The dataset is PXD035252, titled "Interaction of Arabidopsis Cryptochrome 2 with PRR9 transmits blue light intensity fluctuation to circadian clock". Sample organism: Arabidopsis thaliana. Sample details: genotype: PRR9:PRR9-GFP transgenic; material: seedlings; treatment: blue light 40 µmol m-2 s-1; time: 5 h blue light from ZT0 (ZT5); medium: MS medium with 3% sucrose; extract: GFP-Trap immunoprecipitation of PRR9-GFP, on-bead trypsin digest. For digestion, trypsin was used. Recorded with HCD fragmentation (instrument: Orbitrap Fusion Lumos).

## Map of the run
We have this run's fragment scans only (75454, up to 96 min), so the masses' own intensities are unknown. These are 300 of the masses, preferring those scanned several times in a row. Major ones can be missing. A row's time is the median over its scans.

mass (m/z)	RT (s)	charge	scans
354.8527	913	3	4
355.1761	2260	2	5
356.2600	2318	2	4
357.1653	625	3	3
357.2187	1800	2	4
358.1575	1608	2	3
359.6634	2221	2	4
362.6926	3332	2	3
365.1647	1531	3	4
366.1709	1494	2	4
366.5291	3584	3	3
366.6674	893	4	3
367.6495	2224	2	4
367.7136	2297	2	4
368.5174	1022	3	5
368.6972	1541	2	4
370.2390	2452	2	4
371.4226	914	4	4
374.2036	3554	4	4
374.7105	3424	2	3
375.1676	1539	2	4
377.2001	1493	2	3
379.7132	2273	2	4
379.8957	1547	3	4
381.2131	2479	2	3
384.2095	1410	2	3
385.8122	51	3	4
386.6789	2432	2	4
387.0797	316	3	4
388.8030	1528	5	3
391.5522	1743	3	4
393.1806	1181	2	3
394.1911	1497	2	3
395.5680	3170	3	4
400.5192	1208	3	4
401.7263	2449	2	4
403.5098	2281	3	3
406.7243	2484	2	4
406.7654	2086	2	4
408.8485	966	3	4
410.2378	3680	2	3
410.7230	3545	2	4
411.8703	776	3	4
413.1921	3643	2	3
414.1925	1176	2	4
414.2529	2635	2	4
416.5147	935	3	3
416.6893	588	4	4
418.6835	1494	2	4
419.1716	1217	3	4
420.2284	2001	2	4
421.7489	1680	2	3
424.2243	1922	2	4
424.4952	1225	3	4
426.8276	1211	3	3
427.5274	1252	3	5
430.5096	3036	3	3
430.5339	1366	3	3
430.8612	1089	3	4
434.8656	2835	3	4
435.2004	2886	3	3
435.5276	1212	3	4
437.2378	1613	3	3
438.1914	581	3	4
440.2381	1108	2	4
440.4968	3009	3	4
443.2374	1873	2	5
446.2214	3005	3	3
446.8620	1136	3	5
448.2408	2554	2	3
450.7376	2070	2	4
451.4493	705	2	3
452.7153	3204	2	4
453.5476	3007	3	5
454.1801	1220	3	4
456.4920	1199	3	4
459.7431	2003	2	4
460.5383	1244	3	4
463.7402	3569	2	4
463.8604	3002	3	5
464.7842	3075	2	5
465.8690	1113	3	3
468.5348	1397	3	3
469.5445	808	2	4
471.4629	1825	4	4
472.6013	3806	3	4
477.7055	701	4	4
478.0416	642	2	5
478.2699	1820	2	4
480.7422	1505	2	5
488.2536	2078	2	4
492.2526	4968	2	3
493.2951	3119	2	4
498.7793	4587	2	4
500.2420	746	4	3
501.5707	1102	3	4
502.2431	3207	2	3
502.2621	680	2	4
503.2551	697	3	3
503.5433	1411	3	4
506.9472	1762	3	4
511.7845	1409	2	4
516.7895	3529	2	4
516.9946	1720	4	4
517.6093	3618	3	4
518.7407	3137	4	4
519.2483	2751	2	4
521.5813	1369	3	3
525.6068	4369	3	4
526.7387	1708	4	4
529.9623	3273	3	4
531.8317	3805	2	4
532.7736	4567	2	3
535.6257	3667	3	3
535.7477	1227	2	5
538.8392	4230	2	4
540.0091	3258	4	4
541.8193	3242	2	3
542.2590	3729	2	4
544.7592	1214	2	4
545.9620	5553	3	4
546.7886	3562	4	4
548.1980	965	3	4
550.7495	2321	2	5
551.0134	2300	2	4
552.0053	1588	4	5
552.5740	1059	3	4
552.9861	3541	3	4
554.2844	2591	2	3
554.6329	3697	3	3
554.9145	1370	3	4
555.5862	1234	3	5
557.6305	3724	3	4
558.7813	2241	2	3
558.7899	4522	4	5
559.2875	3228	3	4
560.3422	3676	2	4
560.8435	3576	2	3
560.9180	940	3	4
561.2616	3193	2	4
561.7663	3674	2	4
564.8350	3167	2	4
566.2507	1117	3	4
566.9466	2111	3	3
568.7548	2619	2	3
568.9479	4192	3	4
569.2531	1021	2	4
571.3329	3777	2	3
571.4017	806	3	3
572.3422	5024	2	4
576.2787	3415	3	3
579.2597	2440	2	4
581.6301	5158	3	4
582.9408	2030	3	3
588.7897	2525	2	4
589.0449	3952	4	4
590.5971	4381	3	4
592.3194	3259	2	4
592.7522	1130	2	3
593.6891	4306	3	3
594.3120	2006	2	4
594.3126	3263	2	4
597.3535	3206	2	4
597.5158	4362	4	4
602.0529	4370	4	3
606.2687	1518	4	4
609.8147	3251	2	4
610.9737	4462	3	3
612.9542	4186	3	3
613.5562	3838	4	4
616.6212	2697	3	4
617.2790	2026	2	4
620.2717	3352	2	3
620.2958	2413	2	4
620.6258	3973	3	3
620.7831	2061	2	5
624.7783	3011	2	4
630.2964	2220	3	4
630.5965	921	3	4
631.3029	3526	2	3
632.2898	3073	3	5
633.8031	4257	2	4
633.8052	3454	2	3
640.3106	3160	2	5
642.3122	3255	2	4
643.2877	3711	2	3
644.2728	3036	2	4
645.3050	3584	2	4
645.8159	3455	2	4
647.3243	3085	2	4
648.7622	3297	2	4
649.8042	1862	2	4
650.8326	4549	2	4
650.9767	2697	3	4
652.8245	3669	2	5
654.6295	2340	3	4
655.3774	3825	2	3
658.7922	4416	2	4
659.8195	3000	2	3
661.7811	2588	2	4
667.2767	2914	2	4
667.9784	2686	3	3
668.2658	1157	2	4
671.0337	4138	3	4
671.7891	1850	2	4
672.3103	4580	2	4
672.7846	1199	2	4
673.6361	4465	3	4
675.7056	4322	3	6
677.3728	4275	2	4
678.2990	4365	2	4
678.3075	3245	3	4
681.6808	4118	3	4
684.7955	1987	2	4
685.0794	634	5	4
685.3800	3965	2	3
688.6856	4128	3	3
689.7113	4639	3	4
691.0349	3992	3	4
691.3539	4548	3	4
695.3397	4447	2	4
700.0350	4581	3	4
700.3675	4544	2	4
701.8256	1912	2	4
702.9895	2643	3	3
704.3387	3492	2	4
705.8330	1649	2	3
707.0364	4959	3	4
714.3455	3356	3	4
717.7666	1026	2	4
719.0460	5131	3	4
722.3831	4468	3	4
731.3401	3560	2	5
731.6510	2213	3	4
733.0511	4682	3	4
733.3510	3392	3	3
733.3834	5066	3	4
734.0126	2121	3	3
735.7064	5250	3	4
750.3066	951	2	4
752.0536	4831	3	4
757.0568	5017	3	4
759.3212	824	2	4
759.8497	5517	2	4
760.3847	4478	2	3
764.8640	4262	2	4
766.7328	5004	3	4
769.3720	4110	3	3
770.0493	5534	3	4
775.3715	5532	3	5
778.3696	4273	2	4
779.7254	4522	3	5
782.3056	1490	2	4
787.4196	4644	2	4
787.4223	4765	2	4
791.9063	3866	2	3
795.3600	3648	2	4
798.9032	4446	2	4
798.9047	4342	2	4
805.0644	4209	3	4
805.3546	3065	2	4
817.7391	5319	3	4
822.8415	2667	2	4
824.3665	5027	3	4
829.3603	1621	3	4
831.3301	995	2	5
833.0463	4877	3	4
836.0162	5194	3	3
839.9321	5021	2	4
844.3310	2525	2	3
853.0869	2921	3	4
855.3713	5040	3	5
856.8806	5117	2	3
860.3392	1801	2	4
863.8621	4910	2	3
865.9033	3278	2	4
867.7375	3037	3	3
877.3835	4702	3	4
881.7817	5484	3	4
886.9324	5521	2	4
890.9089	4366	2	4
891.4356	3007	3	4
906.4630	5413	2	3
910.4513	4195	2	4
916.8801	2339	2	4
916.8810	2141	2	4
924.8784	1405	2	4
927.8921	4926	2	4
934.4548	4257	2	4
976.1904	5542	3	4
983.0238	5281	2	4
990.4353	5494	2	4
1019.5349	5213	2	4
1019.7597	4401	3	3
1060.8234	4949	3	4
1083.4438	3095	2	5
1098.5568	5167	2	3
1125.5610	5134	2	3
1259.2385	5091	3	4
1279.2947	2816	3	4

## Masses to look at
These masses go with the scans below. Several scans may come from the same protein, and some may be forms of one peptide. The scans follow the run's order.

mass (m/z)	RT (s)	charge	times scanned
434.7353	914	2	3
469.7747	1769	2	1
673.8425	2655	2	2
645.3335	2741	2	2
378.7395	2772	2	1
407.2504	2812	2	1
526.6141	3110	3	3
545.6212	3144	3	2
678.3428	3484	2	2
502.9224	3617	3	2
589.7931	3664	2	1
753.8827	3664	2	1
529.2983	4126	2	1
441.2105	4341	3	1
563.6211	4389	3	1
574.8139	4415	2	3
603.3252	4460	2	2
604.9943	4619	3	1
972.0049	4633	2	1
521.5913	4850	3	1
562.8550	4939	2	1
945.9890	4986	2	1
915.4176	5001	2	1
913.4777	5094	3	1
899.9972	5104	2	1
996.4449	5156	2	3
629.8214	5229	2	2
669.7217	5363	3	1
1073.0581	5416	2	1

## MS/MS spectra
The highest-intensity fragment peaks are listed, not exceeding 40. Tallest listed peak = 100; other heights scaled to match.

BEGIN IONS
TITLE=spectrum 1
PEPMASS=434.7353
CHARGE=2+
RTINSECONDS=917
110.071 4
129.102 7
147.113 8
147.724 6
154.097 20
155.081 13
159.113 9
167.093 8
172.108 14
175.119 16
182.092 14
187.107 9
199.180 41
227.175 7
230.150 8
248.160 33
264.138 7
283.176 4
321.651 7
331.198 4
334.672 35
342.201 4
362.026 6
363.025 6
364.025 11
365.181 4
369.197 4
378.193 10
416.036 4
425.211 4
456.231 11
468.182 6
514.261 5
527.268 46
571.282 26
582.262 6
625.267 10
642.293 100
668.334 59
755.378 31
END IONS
Leading candidate: LLDASH[Carbamidomethyl]R, 90%
Peak assignments: [(642.293, "y5"), (527.268, "y4"), (199.180, "a2"), (755.378, "y6"), (175.119, "y1"), (456.231, "y3"), (378.193, "y6(2+)"), (625.267, "y5-NH3"), (227.175, "b2"), (264.138, "y4(2+)"), (321.651, "y5(2+)"), (468.182, "int(DASH[Carbamidomethyl])"), (110.071, "immonium H"), (369.197, "y2"), (342.201, "b3")]

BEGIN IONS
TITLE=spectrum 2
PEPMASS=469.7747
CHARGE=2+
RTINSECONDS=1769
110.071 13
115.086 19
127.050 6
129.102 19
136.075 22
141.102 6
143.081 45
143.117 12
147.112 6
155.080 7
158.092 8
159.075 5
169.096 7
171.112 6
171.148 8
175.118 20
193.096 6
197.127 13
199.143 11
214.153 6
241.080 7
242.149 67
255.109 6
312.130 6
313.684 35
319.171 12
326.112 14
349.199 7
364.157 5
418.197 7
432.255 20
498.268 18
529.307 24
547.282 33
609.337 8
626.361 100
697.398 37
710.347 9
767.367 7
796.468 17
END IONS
Leading candidate: KPSKPEPR, 75%
Peak assignments: [(626.361, "y5"), (313.684, "y5(2+)"), (175.118, "y1"), (498.268, "y4"), (158.092, "y1-NH3"), (609.337, "y5-NH3")]
Probable second peptide in the scan: GGGGYDLSGR, 2+, precursor 469.72. Ions: y3 319.171, y4 432.255, y5 547.282, y6 710.347, y7 767.367

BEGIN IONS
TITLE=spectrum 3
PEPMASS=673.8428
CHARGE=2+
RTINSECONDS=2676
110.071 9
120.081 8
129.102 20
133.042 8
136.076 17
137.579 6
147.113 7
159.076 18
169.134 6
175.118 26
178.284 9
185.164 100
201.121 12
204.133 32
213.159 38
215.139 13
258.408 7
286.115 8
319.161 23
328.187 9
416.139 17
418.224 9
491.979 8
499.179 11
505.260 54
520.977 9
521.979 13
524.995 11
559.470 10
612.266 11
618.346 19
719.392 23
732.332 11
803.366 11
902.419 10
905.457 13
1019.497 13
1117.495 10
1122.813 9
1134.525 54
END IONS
Leading candidate: IVDNE[Carbamidomethyl]TISVDGK, 90%
Peak assignments: [(185.164, "a2"), (505.260, "y5"), (1134.525, "y10"), (213.159, "b2"), (204.133, "y2"), (719.392, "y7"), (319.161, "y3"), (129.102, "y1-H2O"), (618.346, "y6"), (416.139, "int(DNE[Carbamidomethyl])"), (1019.497, "y9"), (215.139, "int(TI)"), (905.457, "y8"), (201.121, "int(IS)"), (1117.495, "y10-NH3"), (328.187, "b3"), (418.224, "y4"), (147.113, "y1")]

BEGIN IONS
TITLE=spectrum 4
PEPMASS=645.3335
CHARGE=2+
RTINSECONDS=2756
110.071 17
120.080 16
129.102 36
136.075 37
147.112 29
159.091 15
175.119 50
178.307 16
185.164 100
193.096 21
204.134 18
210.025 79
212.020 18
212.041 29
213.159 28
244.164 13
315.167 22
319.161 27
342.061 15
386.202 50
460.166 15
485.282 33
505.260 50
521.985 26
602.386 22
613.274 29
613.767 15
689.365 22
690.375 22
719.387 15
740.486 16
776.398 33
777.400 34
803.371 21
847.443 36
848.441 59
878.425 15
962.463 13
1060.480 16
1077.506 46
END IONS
Against scan 3, the neutral mass is about 57.02 Da lighter. The peaks in common include that scan's b2, y1, y2, y3, y5 and y7. Shifted by that mass: that scan's y8 to 848.441, y9 to 962.463, y10 to 1077.506.
Leading candidate: IVDNETISVDGK, 99%
Peak assignments: [(185.164, "a2"), (848.441, "y8"), (505.260, "y5"), (1077.506, "y10"), (129.102, "y1-H2O"), (147.112, "y1"), (213.159, "b2"), (319.161, "y3"), (204.134, "y2"), (1060.480, "y10-NH3"), (460.166, "int(DNET)"), (719.387, "y7"), (962.463, "y9")]

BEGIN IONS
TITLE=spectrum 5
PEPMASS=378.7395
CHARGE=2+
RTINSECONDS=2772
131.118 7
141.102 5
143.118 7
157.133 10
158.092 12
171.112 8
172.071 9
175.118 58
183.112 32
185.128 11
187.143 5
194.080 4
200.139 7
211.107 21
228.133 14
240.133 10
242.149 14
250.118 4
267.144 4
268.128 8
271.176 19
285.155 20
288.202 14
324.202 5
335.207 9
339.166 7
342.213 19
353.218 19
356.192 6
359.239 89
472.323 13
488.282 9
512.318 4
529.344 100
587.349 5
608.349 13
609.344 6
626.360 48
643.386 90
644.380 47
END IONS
Leading candidate: LNGIALR, 99%
Peak assignments: [(529.344, "y5"), (643.386, "y6"), (359.239, "y3"), (175.118, "y1"), (626.360, "y6-NH3"), (211.107, "b2-NH3"), (285.155, "b3"), (342.213, "y3-NH3"), (271.176, "y2-NH3"), (288.202, "y2"), (242.149, "int(GIA)"), (228.133, "b2"), (472.323, "y4"), (158.092, "y1-NH3"), (185.128, "int(IA)"), (157.133, "int(IA-CO)"), (172.071, "int(NG)"), (171.112, "int(GI)"), (268.128, "b3-NH3"), (143.118, "int(GI-CO)"), (200.139, "a2"), (356.192, "int(NGIA)"), (512.318, "y5-NH3"), (267.144, "b3-H2O")]

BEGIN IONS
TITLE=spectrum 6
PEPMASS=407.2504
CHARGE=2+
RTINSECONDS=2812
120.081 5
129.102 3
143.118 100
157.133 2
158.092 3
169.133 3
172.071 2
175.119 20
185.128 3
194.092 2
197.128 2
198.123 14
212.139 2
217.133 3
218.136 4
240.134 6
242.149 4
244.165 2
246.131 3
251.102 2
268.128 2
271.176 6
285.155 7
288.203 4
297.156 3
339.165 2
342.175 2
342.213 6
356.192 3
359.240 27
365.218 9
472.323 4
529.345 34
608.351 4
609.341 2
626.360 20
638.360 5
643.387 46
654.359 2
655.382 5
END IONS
Compared with scan 5, the neutral mass is about 57.02 Da heavier. The peaks in common include scan 5's y1, y2, y3, y4, y5 and y6. Shifted by that mass: that scan's b2 to 285.155, b3 to 342.175.
Leading candidate: [Carbamidomethyl]-LNGIALR, 90%
Peak assignments: [(143.118, "a1"), (643.387, "y6"), (529.345, "y5"), (359.240, "y3"), (175.119, "y1"), (626.360, "y6-NH3"), (285.155, "b2"), (342.213, "y3-NH3"), (271.176, "y2-NH3"), (472.323, "y4"), (242.149, "int(GIA)"), (288.203, "y2"), (185.128, "int(IA)"), (158.092, "y1-NH3"), (356.192, "int(NGIA)"), (172.071, "int(NG)"), (157.133, "int(IA-CO)"), (342.175, "b3"), (268.128, "b2-NH3")]

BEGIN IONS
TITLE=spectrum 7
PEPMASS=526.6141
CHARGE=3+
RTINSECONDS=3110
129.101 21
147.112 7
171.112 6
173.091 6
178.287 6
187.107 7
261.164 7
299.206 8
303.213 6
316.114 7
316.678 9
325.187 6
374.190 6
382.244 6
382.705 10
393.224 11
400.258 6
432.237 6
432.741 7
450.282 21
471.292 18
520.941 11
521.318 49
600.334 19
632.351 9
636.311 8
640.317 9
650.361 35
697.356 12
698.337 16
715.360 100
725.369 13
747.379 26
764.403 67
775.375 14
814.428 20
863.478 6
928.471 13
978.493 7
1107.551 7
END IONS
Leading candidate: KGLTAEDVNEAFRK, 99%
Peak assignments: [(715.360, "b7"), (764.403, "y6"), (521.318, "y4"), (650.361, "y5"), (747.379, "y6-NH3"), (129.101, "y1-H2O"), (450.282, "y3"), (814.428, "b8"), (600.334, "b6"), (471.292, "b5"), (698.337, "b7-NH3"), (725.369, "y13(2+)"), (928.471, "b9"), (697.356, "b7-H2O"), (520.941, "p-NH3(3+)"), (382.705, "y6(2+)"), (632.351, "y5-H2O"), (316.678, "y5-H2O(2+)"), (640.317, "y11(2+)"), (299.206, "b3"), (1107.551, "y9"), (978.493, "y8"), (261.164, "y4(2+)"), (147.112, "y1"), (432.741, "y7(2+) isotope"), (316.114, "int(AED)"), (400.258, "b4"), (432.237, "y7(2+)"), (171.112, "int(GL)"), (382.244, "b4-H2O"), (303.213, "y2"), (173.091, "int(TA)"), (374.190, "y6-NH3(2+)"), (863.478, "y7")]

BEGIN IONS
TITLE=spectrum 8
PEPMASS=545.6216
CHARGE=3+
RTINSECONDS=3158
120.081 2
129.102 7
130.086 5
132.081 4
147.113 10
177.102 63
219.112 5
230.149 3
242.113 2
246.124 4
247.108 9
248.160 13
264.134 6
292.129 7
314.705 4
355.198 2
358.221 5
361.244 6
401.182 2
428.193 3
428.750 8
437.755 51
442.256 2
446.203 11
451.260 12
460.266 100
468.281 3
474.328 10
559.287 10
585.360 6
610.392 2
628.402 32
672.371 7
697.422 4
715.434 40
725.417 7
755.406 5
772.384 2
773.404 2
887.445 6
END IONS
Leading candidate: DVDPTGERTFGVLTK, 25%; else [Carbamidomethyl]-KGLTAEDVNEAFRK, 10%; else KGLTAE[Carbamidomethyl]DVNEAFRK, 5%
Peak assignments (top candidate): [(248.160, "y2"), (147.113, "y1"), (129.102, "y1-H2O"), (361.244, "y3"), (130.086, "y1-NH3"), (230.149, "y2-H2O"), (120.081, "immonium F")]

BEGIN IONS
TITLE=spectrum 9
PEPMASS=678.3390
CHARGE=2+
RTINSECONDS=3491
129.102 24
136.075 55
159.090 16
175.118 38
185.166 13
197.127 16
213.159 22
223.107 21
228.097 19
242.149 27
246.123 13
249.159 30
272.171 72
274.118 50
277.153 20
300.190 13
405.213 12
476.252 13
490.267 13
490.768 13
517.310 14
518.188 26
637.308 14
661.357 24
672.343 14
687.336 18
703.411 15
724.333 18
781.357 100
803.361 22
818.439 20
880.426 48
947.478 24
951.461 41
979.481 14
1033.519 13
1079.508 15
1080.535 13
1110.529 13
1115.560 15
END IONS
Leading candidate: YLQAVGSFGGGGSR, 99%
Peak assignments: [(781.357, "y9"), (136.075, "immonium Y"), (880.426, "y10"), (951.461, "y11"), (175.118, "y1"), (249.159, "a2"), (242.149, "int(LQ)"), (277.153, "b2"), (724.333, "y8"), (1079.508, "y12"), (637.308, "y7"), (476.252, "b4"), (405.213, "b3")]

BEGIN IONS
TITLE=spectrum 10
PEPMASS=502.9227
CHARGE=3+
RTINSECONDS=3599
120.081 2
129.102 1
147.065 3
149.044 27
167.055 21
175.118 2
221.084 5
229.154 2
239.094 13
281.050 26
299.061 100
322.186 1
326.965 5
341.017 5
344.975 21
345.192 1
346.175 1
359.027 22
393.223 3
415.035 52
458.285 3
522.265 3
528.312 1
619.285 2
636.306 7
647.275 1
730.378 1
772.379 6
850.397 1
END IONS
Leading candidate: unidentified

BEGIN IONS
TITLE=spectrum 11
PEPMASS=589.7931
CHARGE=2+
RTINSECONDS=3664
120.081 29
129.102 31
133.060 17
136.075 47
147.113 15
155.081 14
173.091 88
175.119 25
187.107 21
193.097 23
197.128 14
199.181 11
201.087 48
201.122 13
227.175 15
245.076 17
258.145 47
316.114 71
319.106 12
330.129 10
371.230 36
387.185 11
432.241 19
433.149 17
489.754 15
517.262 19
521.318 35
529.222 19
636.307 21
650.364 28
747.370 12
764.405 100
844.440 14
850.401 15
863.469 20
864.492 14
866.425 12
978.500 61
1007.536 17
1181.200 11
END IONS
Relative to scan 7, the neutral mass is about 399.25 Da lighter. Shared peaks include that scan's y1, y4, y5, y6, y7, y7(2+) and y8. Moved by the same mass: that scan's b6 to 201.087 (b2 here), b7 to 316.114 (b3 here), b9 to 529.222 (b5 here).
Leading candidate: AEDVNEAFRK, 99%
Peak assignments: [(764.405, "y6"), (173.091, "a2"), (316.114, "b3"), (978.500, "y8"), (201.087, "b2"), (521.318, "y4"), (129.102, "y1-H2O"), (120.081, "immonium F"), (650.364, "y5"), (863.469, "y7"), (529.222, "b5"), (432.241, "y7(2+)"), (245.076, "int(ED)"), (147.113, "y1"), (489.754, "y8(2+)"), (747.370, "y6-NH3")]

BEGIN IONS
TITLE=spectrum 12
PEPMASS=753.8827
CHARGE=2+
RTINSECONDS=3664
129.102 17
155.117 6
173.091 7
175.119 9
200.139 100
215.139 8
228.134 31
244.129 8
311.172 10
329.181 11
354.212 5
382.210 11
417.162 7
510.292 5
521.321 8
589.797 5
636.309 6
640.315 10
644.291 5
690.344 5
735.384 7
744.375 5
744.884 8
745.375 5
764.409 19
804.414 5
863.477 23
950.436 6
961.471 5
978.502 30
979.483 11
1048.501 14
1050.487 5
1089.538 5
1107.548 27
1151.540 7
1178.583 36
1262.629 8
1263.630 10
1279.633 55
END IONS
Relative to scan 7, the neutral mass is about 71.07 Da lighter. The peaks in common include that scan's y4, y6, y7, y8, y9 and y11(2+). Moved by the same mass: scan 7's b3 to 228.134 (b2 here), b4 to 329.181 (b3 here), b7 to 644.291 (b6 here).
Leading candidate: [Carbamidomethyl]-GLTAEDVNEAFRK, 65%
Peak assignments: [(200.139, "a2"), (1279.633, "y11"), (1178.583, "y10"), (228.134, "b2"), (978.502, "y8"), (1107.548, "y9"), (863.477, "y7"), (764.409, "y6"), (129.102, "y1-H2O"), (382.210, "b4-H2O"), (329.181, "b3"), (311.172, "b3-H2O"), (640.315, "y11(2+)"), (215.139, "int(LT)"), (521.321, "y4"), (744.884, "p-H2O(2+)"), (173.091, "int(TA)"), (417.162, "int(TAED)"), (745.375, "p-NH3(2+)"), (961.471, "y8-NH3"), (589.797, "y10(2+)"), (1089.538, "y9-H2O"), (644.291, "b6")]

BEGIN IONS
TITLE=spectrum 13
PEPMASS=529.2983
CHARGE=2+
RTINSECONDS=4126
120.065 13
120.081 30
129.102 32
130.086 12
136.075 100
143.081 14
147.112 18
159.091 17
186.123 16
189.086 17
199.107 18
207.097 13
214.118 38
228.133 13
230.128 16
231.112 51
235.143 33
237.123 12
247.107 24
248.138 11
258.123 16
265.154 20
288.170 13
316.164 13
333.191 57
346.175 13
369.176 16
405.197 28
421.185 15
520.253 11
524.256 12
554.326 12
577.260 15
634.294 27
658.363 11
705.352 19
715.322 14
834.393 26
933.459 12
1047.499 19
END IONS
Leading candidate: AAALNIVPTST, 99%
Peak assignments: [(214.118, "b3"), (405.197, "y4"), (189.086, "y2-H2O"), (186.123, "a3"), (143.081, "b2"), (120.065, "y1"), (207.097, "y2"), (554.326, "b6")]

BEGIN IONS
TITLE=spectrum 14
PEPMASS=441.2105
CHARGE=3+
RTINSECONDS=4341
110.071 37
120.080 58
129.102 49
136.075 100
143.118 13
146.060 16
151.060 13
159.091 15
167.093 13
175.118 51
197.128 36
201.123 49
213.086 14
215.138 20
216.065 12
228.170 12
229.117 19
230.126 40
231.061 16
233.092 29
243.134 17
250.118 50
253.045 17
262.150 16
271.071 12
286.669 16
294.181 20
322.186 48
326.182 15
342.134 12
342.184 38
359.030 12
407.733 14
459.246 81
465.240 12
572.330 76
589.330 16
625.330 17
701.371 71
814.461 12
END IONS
Leading candidate: NYDDLEIHFR, 99%
Peak assignments: [(136.075, "immonium Y"), (459.246, "y3"), (572.330, "y4"), (701.371, "y5"), (120.080, "immonium F"), (175.118, "y1"), (250.118, "a2"), (201.123, "int(DL-CO)"), (322.186, "y2"), (230.126, "y3(2+)"), (342.184, "y5-H2O(2+)"), (110.071, "immonium H"), (215.138, "int(LE-CO)"), (229.117, "int(DL)"), (243.134, "int(LE)"), (231.061, "int(DD)"), (286.669, "y4(2+)"), (407.733, "y6(2+)"), (814.461, "y6"), (465.240, "y7(2+)")]

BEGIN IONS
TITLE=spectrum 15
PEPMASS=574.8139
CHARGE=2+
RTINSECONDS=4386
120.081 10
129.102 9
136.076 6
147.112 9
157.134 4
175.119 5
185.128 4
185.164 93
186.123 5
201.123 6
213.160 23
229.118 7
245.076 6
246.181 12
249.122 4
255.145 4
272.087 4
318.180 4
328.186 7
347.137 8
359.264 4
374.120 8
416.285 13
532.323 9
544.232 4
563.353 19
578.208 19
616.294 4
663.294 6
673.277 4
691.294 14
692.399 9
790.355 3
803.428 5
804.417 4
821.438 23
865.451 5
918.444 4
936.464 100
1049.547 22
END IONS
Leading candidate: VLDEEFGIVK, 99%
Peak assignments: [(936.464, "y8"), (185.164, "a2"), (213.160, "b2"), (821.438, "y7"), (1049.547, "y9"), (563.353, "y5"), (416.285, "y4"), (246.181, "y2"), (120.081, "immonium F"), (129.102, "y1-H2O"), (692.399, "y6"), (147.112, "y1"), (374.120, "int(DEE)"), (229.118, "int(LD)"), (328.186, "b3"), (201.123, "int(LD-CO)"), (245.076, "int(DE)"), (803.428, "y7-H2O"), (804.417, "y7-NH3"), (359.264, "y3"), (318.180, "int(FGI)"), (790.355, "b7")]

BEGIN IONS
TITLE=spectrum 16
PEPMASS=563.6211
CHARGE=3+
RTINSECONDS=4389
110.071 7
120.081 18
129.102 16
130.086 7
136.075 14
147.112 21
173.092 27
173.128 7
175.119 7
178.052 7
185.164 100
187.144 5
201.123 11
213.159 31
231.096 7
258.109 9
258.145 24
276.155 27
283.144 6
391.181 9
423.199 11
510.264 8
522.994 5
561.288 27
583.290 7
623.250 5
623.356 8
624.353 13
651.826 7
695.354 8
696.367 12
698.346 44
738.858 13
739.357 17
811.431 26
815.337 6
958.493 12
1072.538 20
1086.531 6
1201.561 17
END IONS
Leading candidate: VLSSTENFIHGLDEK, 99%
Peak assignments: [(185.164, "a2"), (698.346, "y6"), (213.159, "b2"), (561.288, "y5"), (276.155, "y2"), (811.431, "y7"), (258.145, "y2-H2O"), (147.112, "y1"), (1072.538, "y9"), (120.081, "immonium F"), (739.357, "y13(2+) isotope"), (129.102, "y1-H2O"), (738.858, "y13(2+)"), (958.493, "y8"), (423.199, "int(HGLD)"), (201.123, "int(LS)"), (391.181, "y3"), (173.128, "int(LS-CO)"), (651.826, "y11(2+)"), (110.071, "immonium H"), (130.086, "y1-NH3"), (231.096, "int(TE)")]

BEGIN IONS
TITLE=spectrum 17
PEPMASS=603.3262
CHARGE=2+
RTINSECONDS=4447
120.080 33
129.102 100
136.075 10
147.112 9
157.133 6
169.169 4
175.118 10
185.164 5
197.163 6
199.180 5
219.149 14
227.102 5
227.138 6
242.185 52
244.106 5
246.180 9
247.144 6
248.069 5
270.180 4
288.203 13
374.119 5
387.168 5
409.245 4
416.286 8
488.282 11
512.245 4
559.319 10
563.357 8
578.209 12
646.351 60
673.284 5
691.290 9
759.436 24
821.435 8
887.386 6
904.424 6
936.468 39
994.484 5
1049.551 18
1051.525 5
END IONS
Against scan 15, the neutral mass is about 57.02 Da heavier. Shared peaks include that scan's y1, y2, y4, y5, y7, y8 and y9. Moved by the same mass: that scan's b2 to 270.180.
Leading candidate: [Carbamidomethyl]-VLDEEFGIVK, 80%
Peak assignments: [(129.102, "a1"), (242.185, "a2"), (936.468, "y8"), (120.080, "immonium F"), (1049.551, "y9"), (147.112, "y1"), (246.180, "y2"), (416.286, "y4"), (563.357, "y5"), (821.435, "y7"), (374.119, "int(DEE)"), (270.180, "b2")]

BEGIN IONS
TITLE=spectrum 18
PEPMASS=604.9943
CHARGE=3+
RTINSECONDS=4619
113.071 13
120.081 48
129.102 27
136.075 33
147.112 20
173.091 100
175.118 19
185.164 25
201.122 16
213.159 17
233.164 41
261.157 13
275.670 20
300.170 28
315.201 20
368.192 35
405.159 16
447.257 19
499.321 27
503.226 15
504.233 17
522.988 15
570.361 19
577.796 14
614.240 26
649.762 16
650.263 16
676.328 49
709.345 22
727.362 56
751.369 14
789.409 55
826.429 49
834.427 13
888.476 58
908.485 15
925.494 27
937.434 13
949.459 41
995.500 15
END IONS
Leading candidate: [Carbamidomethyl]-KDSPLEVVVLNDSGGVK, 25%; else KDSPLE[Carbamidomethyl]VVVLNDSGGVK, 10%; else KD[Carbamidomethyl]SPLEVVVLNDSGGVK, 5%
The fragments leave the site open.
Peak assignments (top candidate): [(888.476, "y9"), (727.362, "b6"), (789.409, "y8"), (826.429, "b7"), (676.328, "y7"), (129.102, "y1-H2O"), (925.494, "b8"), (709.345, "b6-H2O"), (147.112, "y1"), (447.257, "y5")]

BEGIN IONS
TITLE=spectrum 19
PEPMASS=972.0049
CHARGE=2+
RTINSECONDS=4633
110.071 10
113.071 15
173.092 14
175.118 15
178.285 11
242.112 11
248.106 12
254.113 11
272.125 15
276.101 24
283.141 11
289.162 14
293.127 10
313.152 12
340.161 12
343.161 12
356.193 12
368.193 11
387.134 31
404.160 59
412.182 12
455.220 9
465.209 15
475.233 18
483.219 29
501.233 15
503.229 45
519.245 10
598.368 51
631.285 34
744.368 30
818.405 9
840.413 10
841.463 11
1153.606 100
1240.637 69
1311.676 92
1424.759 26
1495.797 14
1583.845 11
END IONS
Leading candidate: TSTASAIASPSQGWPVINR, 99%
Peak assignments: [(1153.606, "y10"), (1311.676, "y12"), (1240.637, "y11"), (598.368, "y5"), (1424.759, "y13"), (175.118, "y1"), (501.233, "b6-H2O"), (272.125, "b3-H2O"), (1495.797, "y14"), (173.092, "int(TA)"), (289.162, "y2"), (313.152, "int(PSQ)"), (343.161, "b4-H2O"), (841.463, "y7")]

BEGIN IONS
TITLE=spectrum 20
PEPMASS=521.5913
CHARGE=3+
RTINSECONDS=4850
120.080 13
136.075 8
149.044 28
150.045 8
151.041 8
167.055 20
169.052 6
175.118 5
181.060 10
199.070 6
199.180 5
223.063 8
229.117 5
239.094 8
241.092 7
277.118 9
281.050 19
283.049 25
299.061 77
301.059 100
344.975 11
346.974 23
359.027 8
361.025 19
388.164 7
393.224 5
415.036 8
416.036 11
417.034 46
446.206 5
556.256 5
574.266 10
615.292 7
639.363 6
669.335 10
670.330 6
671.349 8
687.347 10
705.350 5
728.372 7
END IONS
Leading candidate: SALGHDEDVFVAFR, 60%
Peak assignments: [(120.080, "immonium F"), (639.363, "y5"), (393.224, "y3"), (175.118, "y1")]

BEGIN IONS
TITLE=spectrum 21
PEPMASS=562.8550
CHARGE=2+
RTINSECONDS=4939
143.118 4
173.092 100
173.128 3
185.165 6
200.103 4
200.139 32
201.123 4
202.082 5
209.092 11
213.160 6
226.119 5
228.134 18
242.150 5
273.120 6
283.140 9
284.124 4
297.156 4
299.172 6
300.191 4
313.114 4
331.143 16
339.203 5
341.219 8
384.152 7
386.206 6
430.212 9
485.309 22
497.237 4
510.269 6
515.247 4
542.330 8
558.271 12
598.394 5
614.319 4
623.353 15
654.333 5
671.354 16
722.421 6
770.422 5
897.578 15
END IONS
Leading candidate: [Carbamidomethyl]-AVSLVLPQLK, 35%
Peak assignments: [(200.139, "a2"), (485.309, "y4"), (228.134, "b2"), (897.578, "y8"), (339.203, "int(LPQ)"), (598.394, "y5"), (297.156, "b3-H2O"), (300.191, "int(VSL)")]

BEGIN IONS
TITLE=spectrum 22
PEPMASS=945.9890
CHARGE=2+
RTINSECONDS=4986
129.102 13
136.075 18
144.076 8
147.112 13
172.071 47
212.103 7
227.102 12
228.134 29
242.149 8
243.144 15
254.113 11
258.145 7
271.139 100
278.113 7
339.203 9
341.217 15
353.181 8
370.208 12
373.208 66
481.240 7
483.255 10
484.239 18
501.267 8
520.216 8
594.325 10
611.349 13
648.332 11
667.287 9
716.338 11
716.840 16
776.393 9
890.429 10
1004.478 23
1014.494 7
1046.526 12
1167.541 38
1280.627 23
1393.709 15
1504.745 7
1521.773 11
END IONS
Leading candidate: NGVVQLIYNNQFQPEK, 99%
Peak assignments: [(271.139, "b3"), (373.208, "y3"), (172.071, "b2"), (1167.541, "y9"), (228.134, "int(VQ)"), (1280.627, "y10"), (1004.478, "y8"), (136.075, "immonium Y"), (484.239, "y4-NH3"), (243.144, "a3"), (1393.709, "y11"), (341.217, "int(VQL)"), (611.349, "b6"), (147.112, "y1"), (129.102, "y1-H2O"), (370.208, "b4"), (227.102, "int(PE)"), (648.332, "y5"), (1521.773, "y12"), (254.113, "b3-NH3"), (483.255, "y4-H2O"), (890.429, "y7"), (594.325, "b6-NH3"), (776.393, "y6"), (353.181, "b4-NH3"), (144.076, "a2"), (501.267, "y4"), (520.216, "int(YNNQ)"), (242.149, "int(QL)"), (278.113, "int(YN)"), (1504.745, "y12-NH3"), (481.240, "b5-NH3"), (258.145, "y2-H2O")]

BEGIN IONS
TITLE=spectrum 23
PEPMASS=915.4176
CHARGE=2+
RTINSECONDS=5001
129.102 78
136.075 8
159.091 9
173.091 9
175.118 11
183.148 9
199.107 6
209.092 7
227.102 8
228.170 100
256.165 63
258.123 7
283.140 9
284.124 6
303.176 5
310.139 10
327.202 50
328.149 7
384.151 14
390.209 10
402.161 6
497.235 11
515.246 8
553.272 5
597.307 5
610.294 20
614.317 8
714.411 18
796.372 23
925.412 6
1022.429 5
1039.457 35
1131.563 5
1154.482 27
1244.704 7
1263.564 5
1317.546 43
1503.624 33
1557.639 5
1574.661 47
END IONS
Leading candidate: [Carbamidomethyl]-VVAWYDNEWGYSQR, 65%
Peak assignments: [(228.170, "a2"), (129.102, "a1"), (256.165, "b2"), (327.202, "b3"), (1574.661, "y12"), (1317.546, "y10"), (1039.457, "y8"), (1503.624, "y11"), (1154.482, "y9"), (796.372, "y6"), (610.294, "y5"), (175.118, "y1"), (390.209, "y3"), (159.091, "immonium W"), (136.075, "immonium Y"), (258.123, "int(AW)"), (925.412, "y7"), (553.272, "y4"), (1557.639, "y12-NH3"), (303.176, "y2"), (1022.429, "y8-NH3")]

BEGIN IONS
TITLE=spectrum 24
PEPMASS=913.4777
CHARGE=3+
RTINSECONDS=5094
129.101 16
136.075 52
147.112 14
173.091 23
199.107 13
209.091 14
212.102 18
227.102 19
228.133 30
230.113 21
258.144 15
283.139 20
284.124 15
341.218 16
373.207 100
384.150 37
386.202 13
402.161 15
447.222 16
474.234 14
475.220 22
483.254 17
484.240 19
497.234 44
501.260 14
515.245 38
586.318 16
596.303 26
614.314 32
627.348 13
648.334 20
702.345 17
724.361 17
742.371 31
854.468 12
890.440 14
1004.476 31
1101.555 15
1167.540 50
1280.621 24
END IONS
Relative to scan 22, the neutral mass is about 847.45 Da heavier. Recurring here: that scan's y1, y3, y4, y5, y7, y8, y9 and y10.
Leading candidate: QTYVLDKNGVVQLIYNNQFQPEK, 90%
Peak assignments: [(373.207, "y3"), (136.075, "immonium Y"), (1167.540, "y9"), (1004.476, "y8"), (228.133, "int(VQ)"), (1280.621, "y10"), (475.220, "b4-NH3"), (230.113, "b2"), (648.334, "y5"), (484.240, "y4-NH3"), (227.102, "int(PE)"), (212.102, "b2-H2O"), (702.345, "b6-H2O"), (483.254, "y4-H2O"), (341.218, "int(VQL)"), (129.101, "y1-H2O"), (258.144, "y2-H2O"), (1101.555, "b10-NH3"), (209.091, "int(PE-H2O)"), (147.112, "y1"), (890.440, "y7"), (501.260, "y4"), (474.234, "b4-H2O"), (199.107, "int(PE-CO)")]

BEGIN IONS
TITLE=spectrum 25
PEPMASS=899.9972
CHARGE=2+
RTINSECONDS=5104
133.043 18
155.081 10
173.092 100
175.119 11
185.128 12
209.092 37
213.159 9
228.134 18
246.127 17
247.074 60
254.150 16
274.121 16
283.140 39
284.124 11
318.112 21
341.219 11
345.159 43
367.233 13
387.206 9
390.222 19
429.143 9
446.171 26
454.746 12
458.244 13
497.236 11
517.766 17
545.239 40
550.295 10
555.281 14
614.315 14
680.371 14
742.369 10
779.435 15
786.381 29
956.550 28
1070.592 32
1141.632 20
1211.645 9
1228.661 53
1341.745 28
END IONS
Leading candidate: AIC[Carbamidomethyl]ILSANGPISNVTLR, 99%
Peak assignments: [(1228.661, "y12"), (345.159, "b3"), (1070.592, "y10"), (956.550, "y9"), (1341.745, "y13"), (1141.632, "y11"), (133.043, "immonium C(cam)"), (458.244, "b4"), (185.128, "b2"), (175.119, "y1"), (387.206, "int(IC[Carbamidomethyl]I)"), (1211.645, "y12-NH3")]

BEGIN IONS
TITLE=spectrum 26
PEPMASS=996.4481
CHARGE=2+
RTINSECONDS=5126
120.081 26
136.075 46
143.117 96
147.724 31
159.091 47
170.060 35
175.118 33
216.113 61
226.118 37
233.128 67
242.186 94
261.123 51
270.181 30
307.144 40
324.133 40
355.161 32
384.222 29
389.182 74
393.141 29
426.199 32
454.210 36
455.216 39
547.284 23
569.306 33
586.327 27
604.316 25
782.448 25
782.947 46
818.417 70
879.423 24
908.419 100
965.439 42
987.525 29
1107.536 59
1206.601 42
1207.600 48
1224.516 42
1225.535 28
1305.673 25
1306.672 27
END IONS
Leading candidate: [Carbamidomethyl]-WPGAEAVGSGDPLEDFC[Carbamidomethyl]K, 35%
Peak assignments: [(908.419, "y7"), (216.113, "a1"), (159.091, "immonium W"), (1224.516, "y11"), (307.144, "y2"), (455.216, "int(DPLE)"), (226.118, "int(PGA)"), (454.210, "y3"), (426.199, "int(PGAEA)"), (355.161, "int(PGAE)"), (120.081, "immonium F")]

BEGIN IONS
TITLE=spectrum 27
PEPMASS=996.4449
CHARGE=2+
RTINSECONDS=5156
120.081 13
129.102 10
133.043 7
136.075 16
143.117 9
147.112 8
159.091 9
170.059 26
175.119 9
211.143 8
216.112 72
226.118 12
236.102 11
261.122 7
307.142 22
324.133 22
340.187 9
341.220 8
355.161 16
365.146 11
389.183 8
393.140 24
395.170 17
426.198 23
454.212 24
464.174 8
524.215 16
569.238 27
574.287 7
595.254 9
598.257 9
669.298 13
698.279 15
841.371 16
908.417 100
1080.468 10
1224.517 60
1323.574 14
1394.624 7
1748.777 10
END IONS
Leading candidate: [Carbamidomethyl]-WPGAEAVGSGDPLEDFC[Carbamidomethyl]K, 65%; else WPGAE[Carbamidomethyl]AVGSGDPLEDFC[Carbamidomethyl]K, 15%
The fragments leave the site open.
Peak assignments (top candidate): [(908.417, "y7"), (216.112, "a1"), (1224.517, "y11"), (569.238, "y4"), (454.212, "y3"), (426.198, "int(PGAEA)"), (307.142, "y2"), (355.161, "int(PGAE)"), (698.279, "y5"), (1323.574, "y12"), (120.081, "immonium F"), (669.298, "b6"), (226.118, "int(PGA)"), (129.102, "y1-H2O"), (1080.468, "y9"), (1748.777, "y17"), (340.187, "int(PLE)"), (598.257, "b5"), (159.091, "immonium W"), (211.143, "int(PL)"), (147.112, "y1"), (133.043, "immonium C(cam)"), (1394.624, "y13")]

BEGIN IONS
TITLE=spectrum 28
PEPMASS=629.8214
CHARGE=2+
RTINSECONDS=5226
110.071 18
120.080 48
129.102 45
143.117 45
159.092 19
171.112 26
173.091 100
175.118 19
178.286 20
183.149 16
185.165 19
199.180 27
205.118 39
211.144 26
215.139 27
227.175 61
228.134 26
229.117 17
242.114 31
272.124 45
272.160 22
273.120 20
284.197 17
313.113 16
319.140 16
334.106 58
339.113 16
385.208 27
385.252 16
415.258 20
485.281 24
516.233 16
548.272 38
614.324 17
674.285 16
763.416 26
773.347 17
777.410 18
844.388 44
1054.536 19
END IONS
Leading candidate: GILDVC[Carbamidomethyl]DAPLVS, 75%
Peak assignments: [(143.117, "a2"), (844.388, "b8"), (205.118, "y2"), (171.112, "b2"), (415.258, "y4"), (1054.536, "b10"), (284.197, "b3"), (773.347, "b7")]

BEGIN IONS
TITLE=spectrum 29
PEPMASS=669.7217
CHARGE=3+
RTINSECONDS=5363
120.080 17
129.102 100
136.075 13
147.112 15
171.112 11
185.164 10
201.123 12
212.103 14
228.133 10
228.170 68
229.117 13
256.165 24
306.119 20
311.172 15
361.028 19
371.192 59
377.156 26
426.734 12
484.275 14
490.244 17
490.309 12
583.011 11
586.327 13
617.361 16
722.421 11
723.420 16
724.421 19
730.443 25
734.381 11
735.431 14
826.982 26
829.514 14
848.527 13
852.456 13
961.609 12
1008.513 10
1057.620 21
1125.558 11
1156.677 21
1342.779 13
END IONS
Leading candidate: [Carbamidomethyl]-VPTPNVSVVDLVINVEKK, 40%
Peak assignments: [(129.102, "a1"), (826.982, "y15(2+)"), (730.443, "y6"), (1057.620, "y9"), (1156.677, "y10"), (617.361, "y5"), (311.172, "int(PNV)"), (147.112, "y1"), (829.514, "y7"), (1342.779, "y12"), (734.381, "b7-H2O")]

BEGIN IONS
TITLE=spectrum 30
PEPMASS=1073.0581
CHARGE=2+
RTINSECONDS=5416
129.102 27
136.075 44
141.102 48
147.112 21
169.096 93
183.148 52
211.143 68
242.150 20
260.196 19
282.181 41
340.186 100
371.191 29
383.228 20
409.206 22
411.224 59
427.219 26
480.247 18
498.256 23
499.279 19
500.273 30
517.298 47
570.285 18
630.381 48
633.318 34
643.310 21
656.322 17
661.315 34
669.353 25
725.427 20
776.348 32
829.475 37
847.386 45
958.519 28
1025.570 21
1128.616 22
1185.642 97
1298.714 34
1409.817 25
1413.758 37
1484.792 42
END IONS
Leading candidate: APLESYADIGGLEAQIQEIK, 99%
Peak assignments: [(340.186, "int(PLE)"), (1185.642, "y11"), (169.096, "b2"), (211.143, "int(PL)"), (411.224, "b4"), (183.148, "int(PL-CO)"), (630.381, "y5"), (141.102, "a2"), (517.298, "y4"), (847.386, "b8"), (136.075, "immonium Y"), (1484.792, "y14"), (282.181, "b3"), (1413.758, "y13"), (829.475, "y7"), (633.318, "a6"), (661.315, "b6"), (1298.714, "y12"), (500.273, "y4-NH3"), (371.191, "int(IQE)"), (958.519, "y8"), (129.102, "y1-H2O"), (427.219, "int(PLES)"), (498.256, "b5"), (1128.616, "y10"), (147.112, "y1"), (643.310, "b6-H2O"), (242.150, "int(QI)"), (383.228, "a4"), (260.196, "y2"), (480.247, "b5-H2O")]

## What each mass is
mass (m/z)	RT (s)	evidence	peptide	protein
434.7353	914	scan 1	LLDASH[Carbamidomethyl]R	GAPB (or a close relative)
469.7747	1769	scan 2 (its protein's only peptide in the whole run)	KPSKPEPR (uncertain)	BUD13, if the peptide is right (rests on one peptide)
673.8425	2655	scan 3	IVDNE[Carbamidomethyl]TISVDGK	GAPB
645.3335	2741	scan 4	IVDNETISVDGK	GAPB
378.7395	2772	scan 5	LNGIALR	GAPB (or a close relative)
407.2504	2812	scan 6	[Carbamidomethyl]-LNGIALR	GAPB (or a close relative)
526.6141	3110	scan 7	KGLTAEDVNEAFRK	GAPB
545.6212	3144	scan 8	DVDPTGERTFGVLTK (only a guess)	-
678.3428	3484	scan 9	YLQAVGSFGGGGSR	RING-type E3 ubiquitin transferase (A0A7G2EW26)
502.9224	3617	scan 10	no label	-
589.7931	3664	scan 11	AEDVNEAFRK	GAPB
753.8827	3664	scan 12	[Carbamidomethyl]-GLTAEDVNEAFRK (uncertain)	GAPB, if the peptide is right
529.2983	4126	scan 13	AAALNIVPTST	GAPB (or a close relative)
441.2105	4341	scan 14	NYDDLEIHFR	RING-type E3 ubiquitin transferase (A0A7G2EW26)
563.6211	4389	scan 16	VLSSTENFIHGLDEK	ACLA-3
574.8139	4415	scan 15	VLDEEFGIVK	GAPB
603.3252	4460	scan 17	[Carbamidomethyl]-VLDEEFGIVK (uncertain)	GAPB, if the peptide is right
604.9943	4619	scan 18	[Carbamidomethyl]-KDSPLEVVVLNDSGGVK (only a guess)	GAPB, if the peptide is right
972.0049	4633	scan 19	TSTASAIASPSQGWPVINR	RING-type E3 ubiquitin transferase (A0A7G2EW26)
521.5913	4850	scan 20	SALGHDEDVFVAFR (uncertain)	RING-type E3 ubiquitin transferase (A0A7G2EW26), if the peptide is right
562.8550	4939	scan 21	[Carbamidomethyl]-AVSLVLPQLK (only a guess)	GAPB, if the peptide is right
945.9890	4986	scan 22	NGVVQLIYNNQFQPEK	PRXQ
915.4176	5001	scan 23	[Carbamidomethyl]-VVAWYDNEWGYSQR (uncertain)	GAPB, if the peptide is right
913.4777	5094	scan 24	QTYVLDKNGVVQLIYNNQFQPEK	PRXQ
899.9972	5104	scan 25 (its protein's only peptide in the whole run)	AIC[Carbamidomethyl]ILSANGPISNVTLR	AHL3 (or a close relative) (rests on one peptide)
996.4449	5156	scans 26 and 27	[Carbamidomethyl]-WPGAEAVGSGDPLEDFC[Carbamidomethyl]K (site uncertain)	GAPB
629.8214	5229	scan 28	GILDVC[Carbamidomethyl]DAPLVS (uncertain)	GAPB, if the peptide is right
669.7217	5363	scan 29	[Carbamidomethyl]-VPTPNVSVVDLVINVEKK (only a guess)	GAPB, if the peptide is right
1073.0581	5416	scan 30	APLESYADIGGLEAQIQEIK	RPT2A (or a close relative)

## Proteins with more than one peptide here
- Scans 1, 3, 4, 5, 6, 7, 11, 13, 15 and 27: 8 peptides of Glyceraldehyde-3-phosphate dehydrogenase GAPB, chloroplastic (GAPB, P25857). These scans cover residues 141-152, 246-255, 270-276, 283-293, 310-316, 334-347 and 418-435 of its 447 residues. 3 of the peptides could also come from a close relative. Scans 12, 17, 18, 21, 23, 26, 28 and 29 may belong here too.
- Scans 9, 14 and 19: 3 peptides of RING-type E3 ubiquitin transferase (AT9943_LOCUS14288, A0A7G2EW26). These scans cover residues 240-249, 391-404 and 442-460 of its 812 residues. Scan 20 may belong here too.
- Scans 22 and 24: 2 peptides of Peroxiredoxin Q, chloroplastic (PRXQ, Q9LU86). These scans cover residues 182-204 of its 216 residues.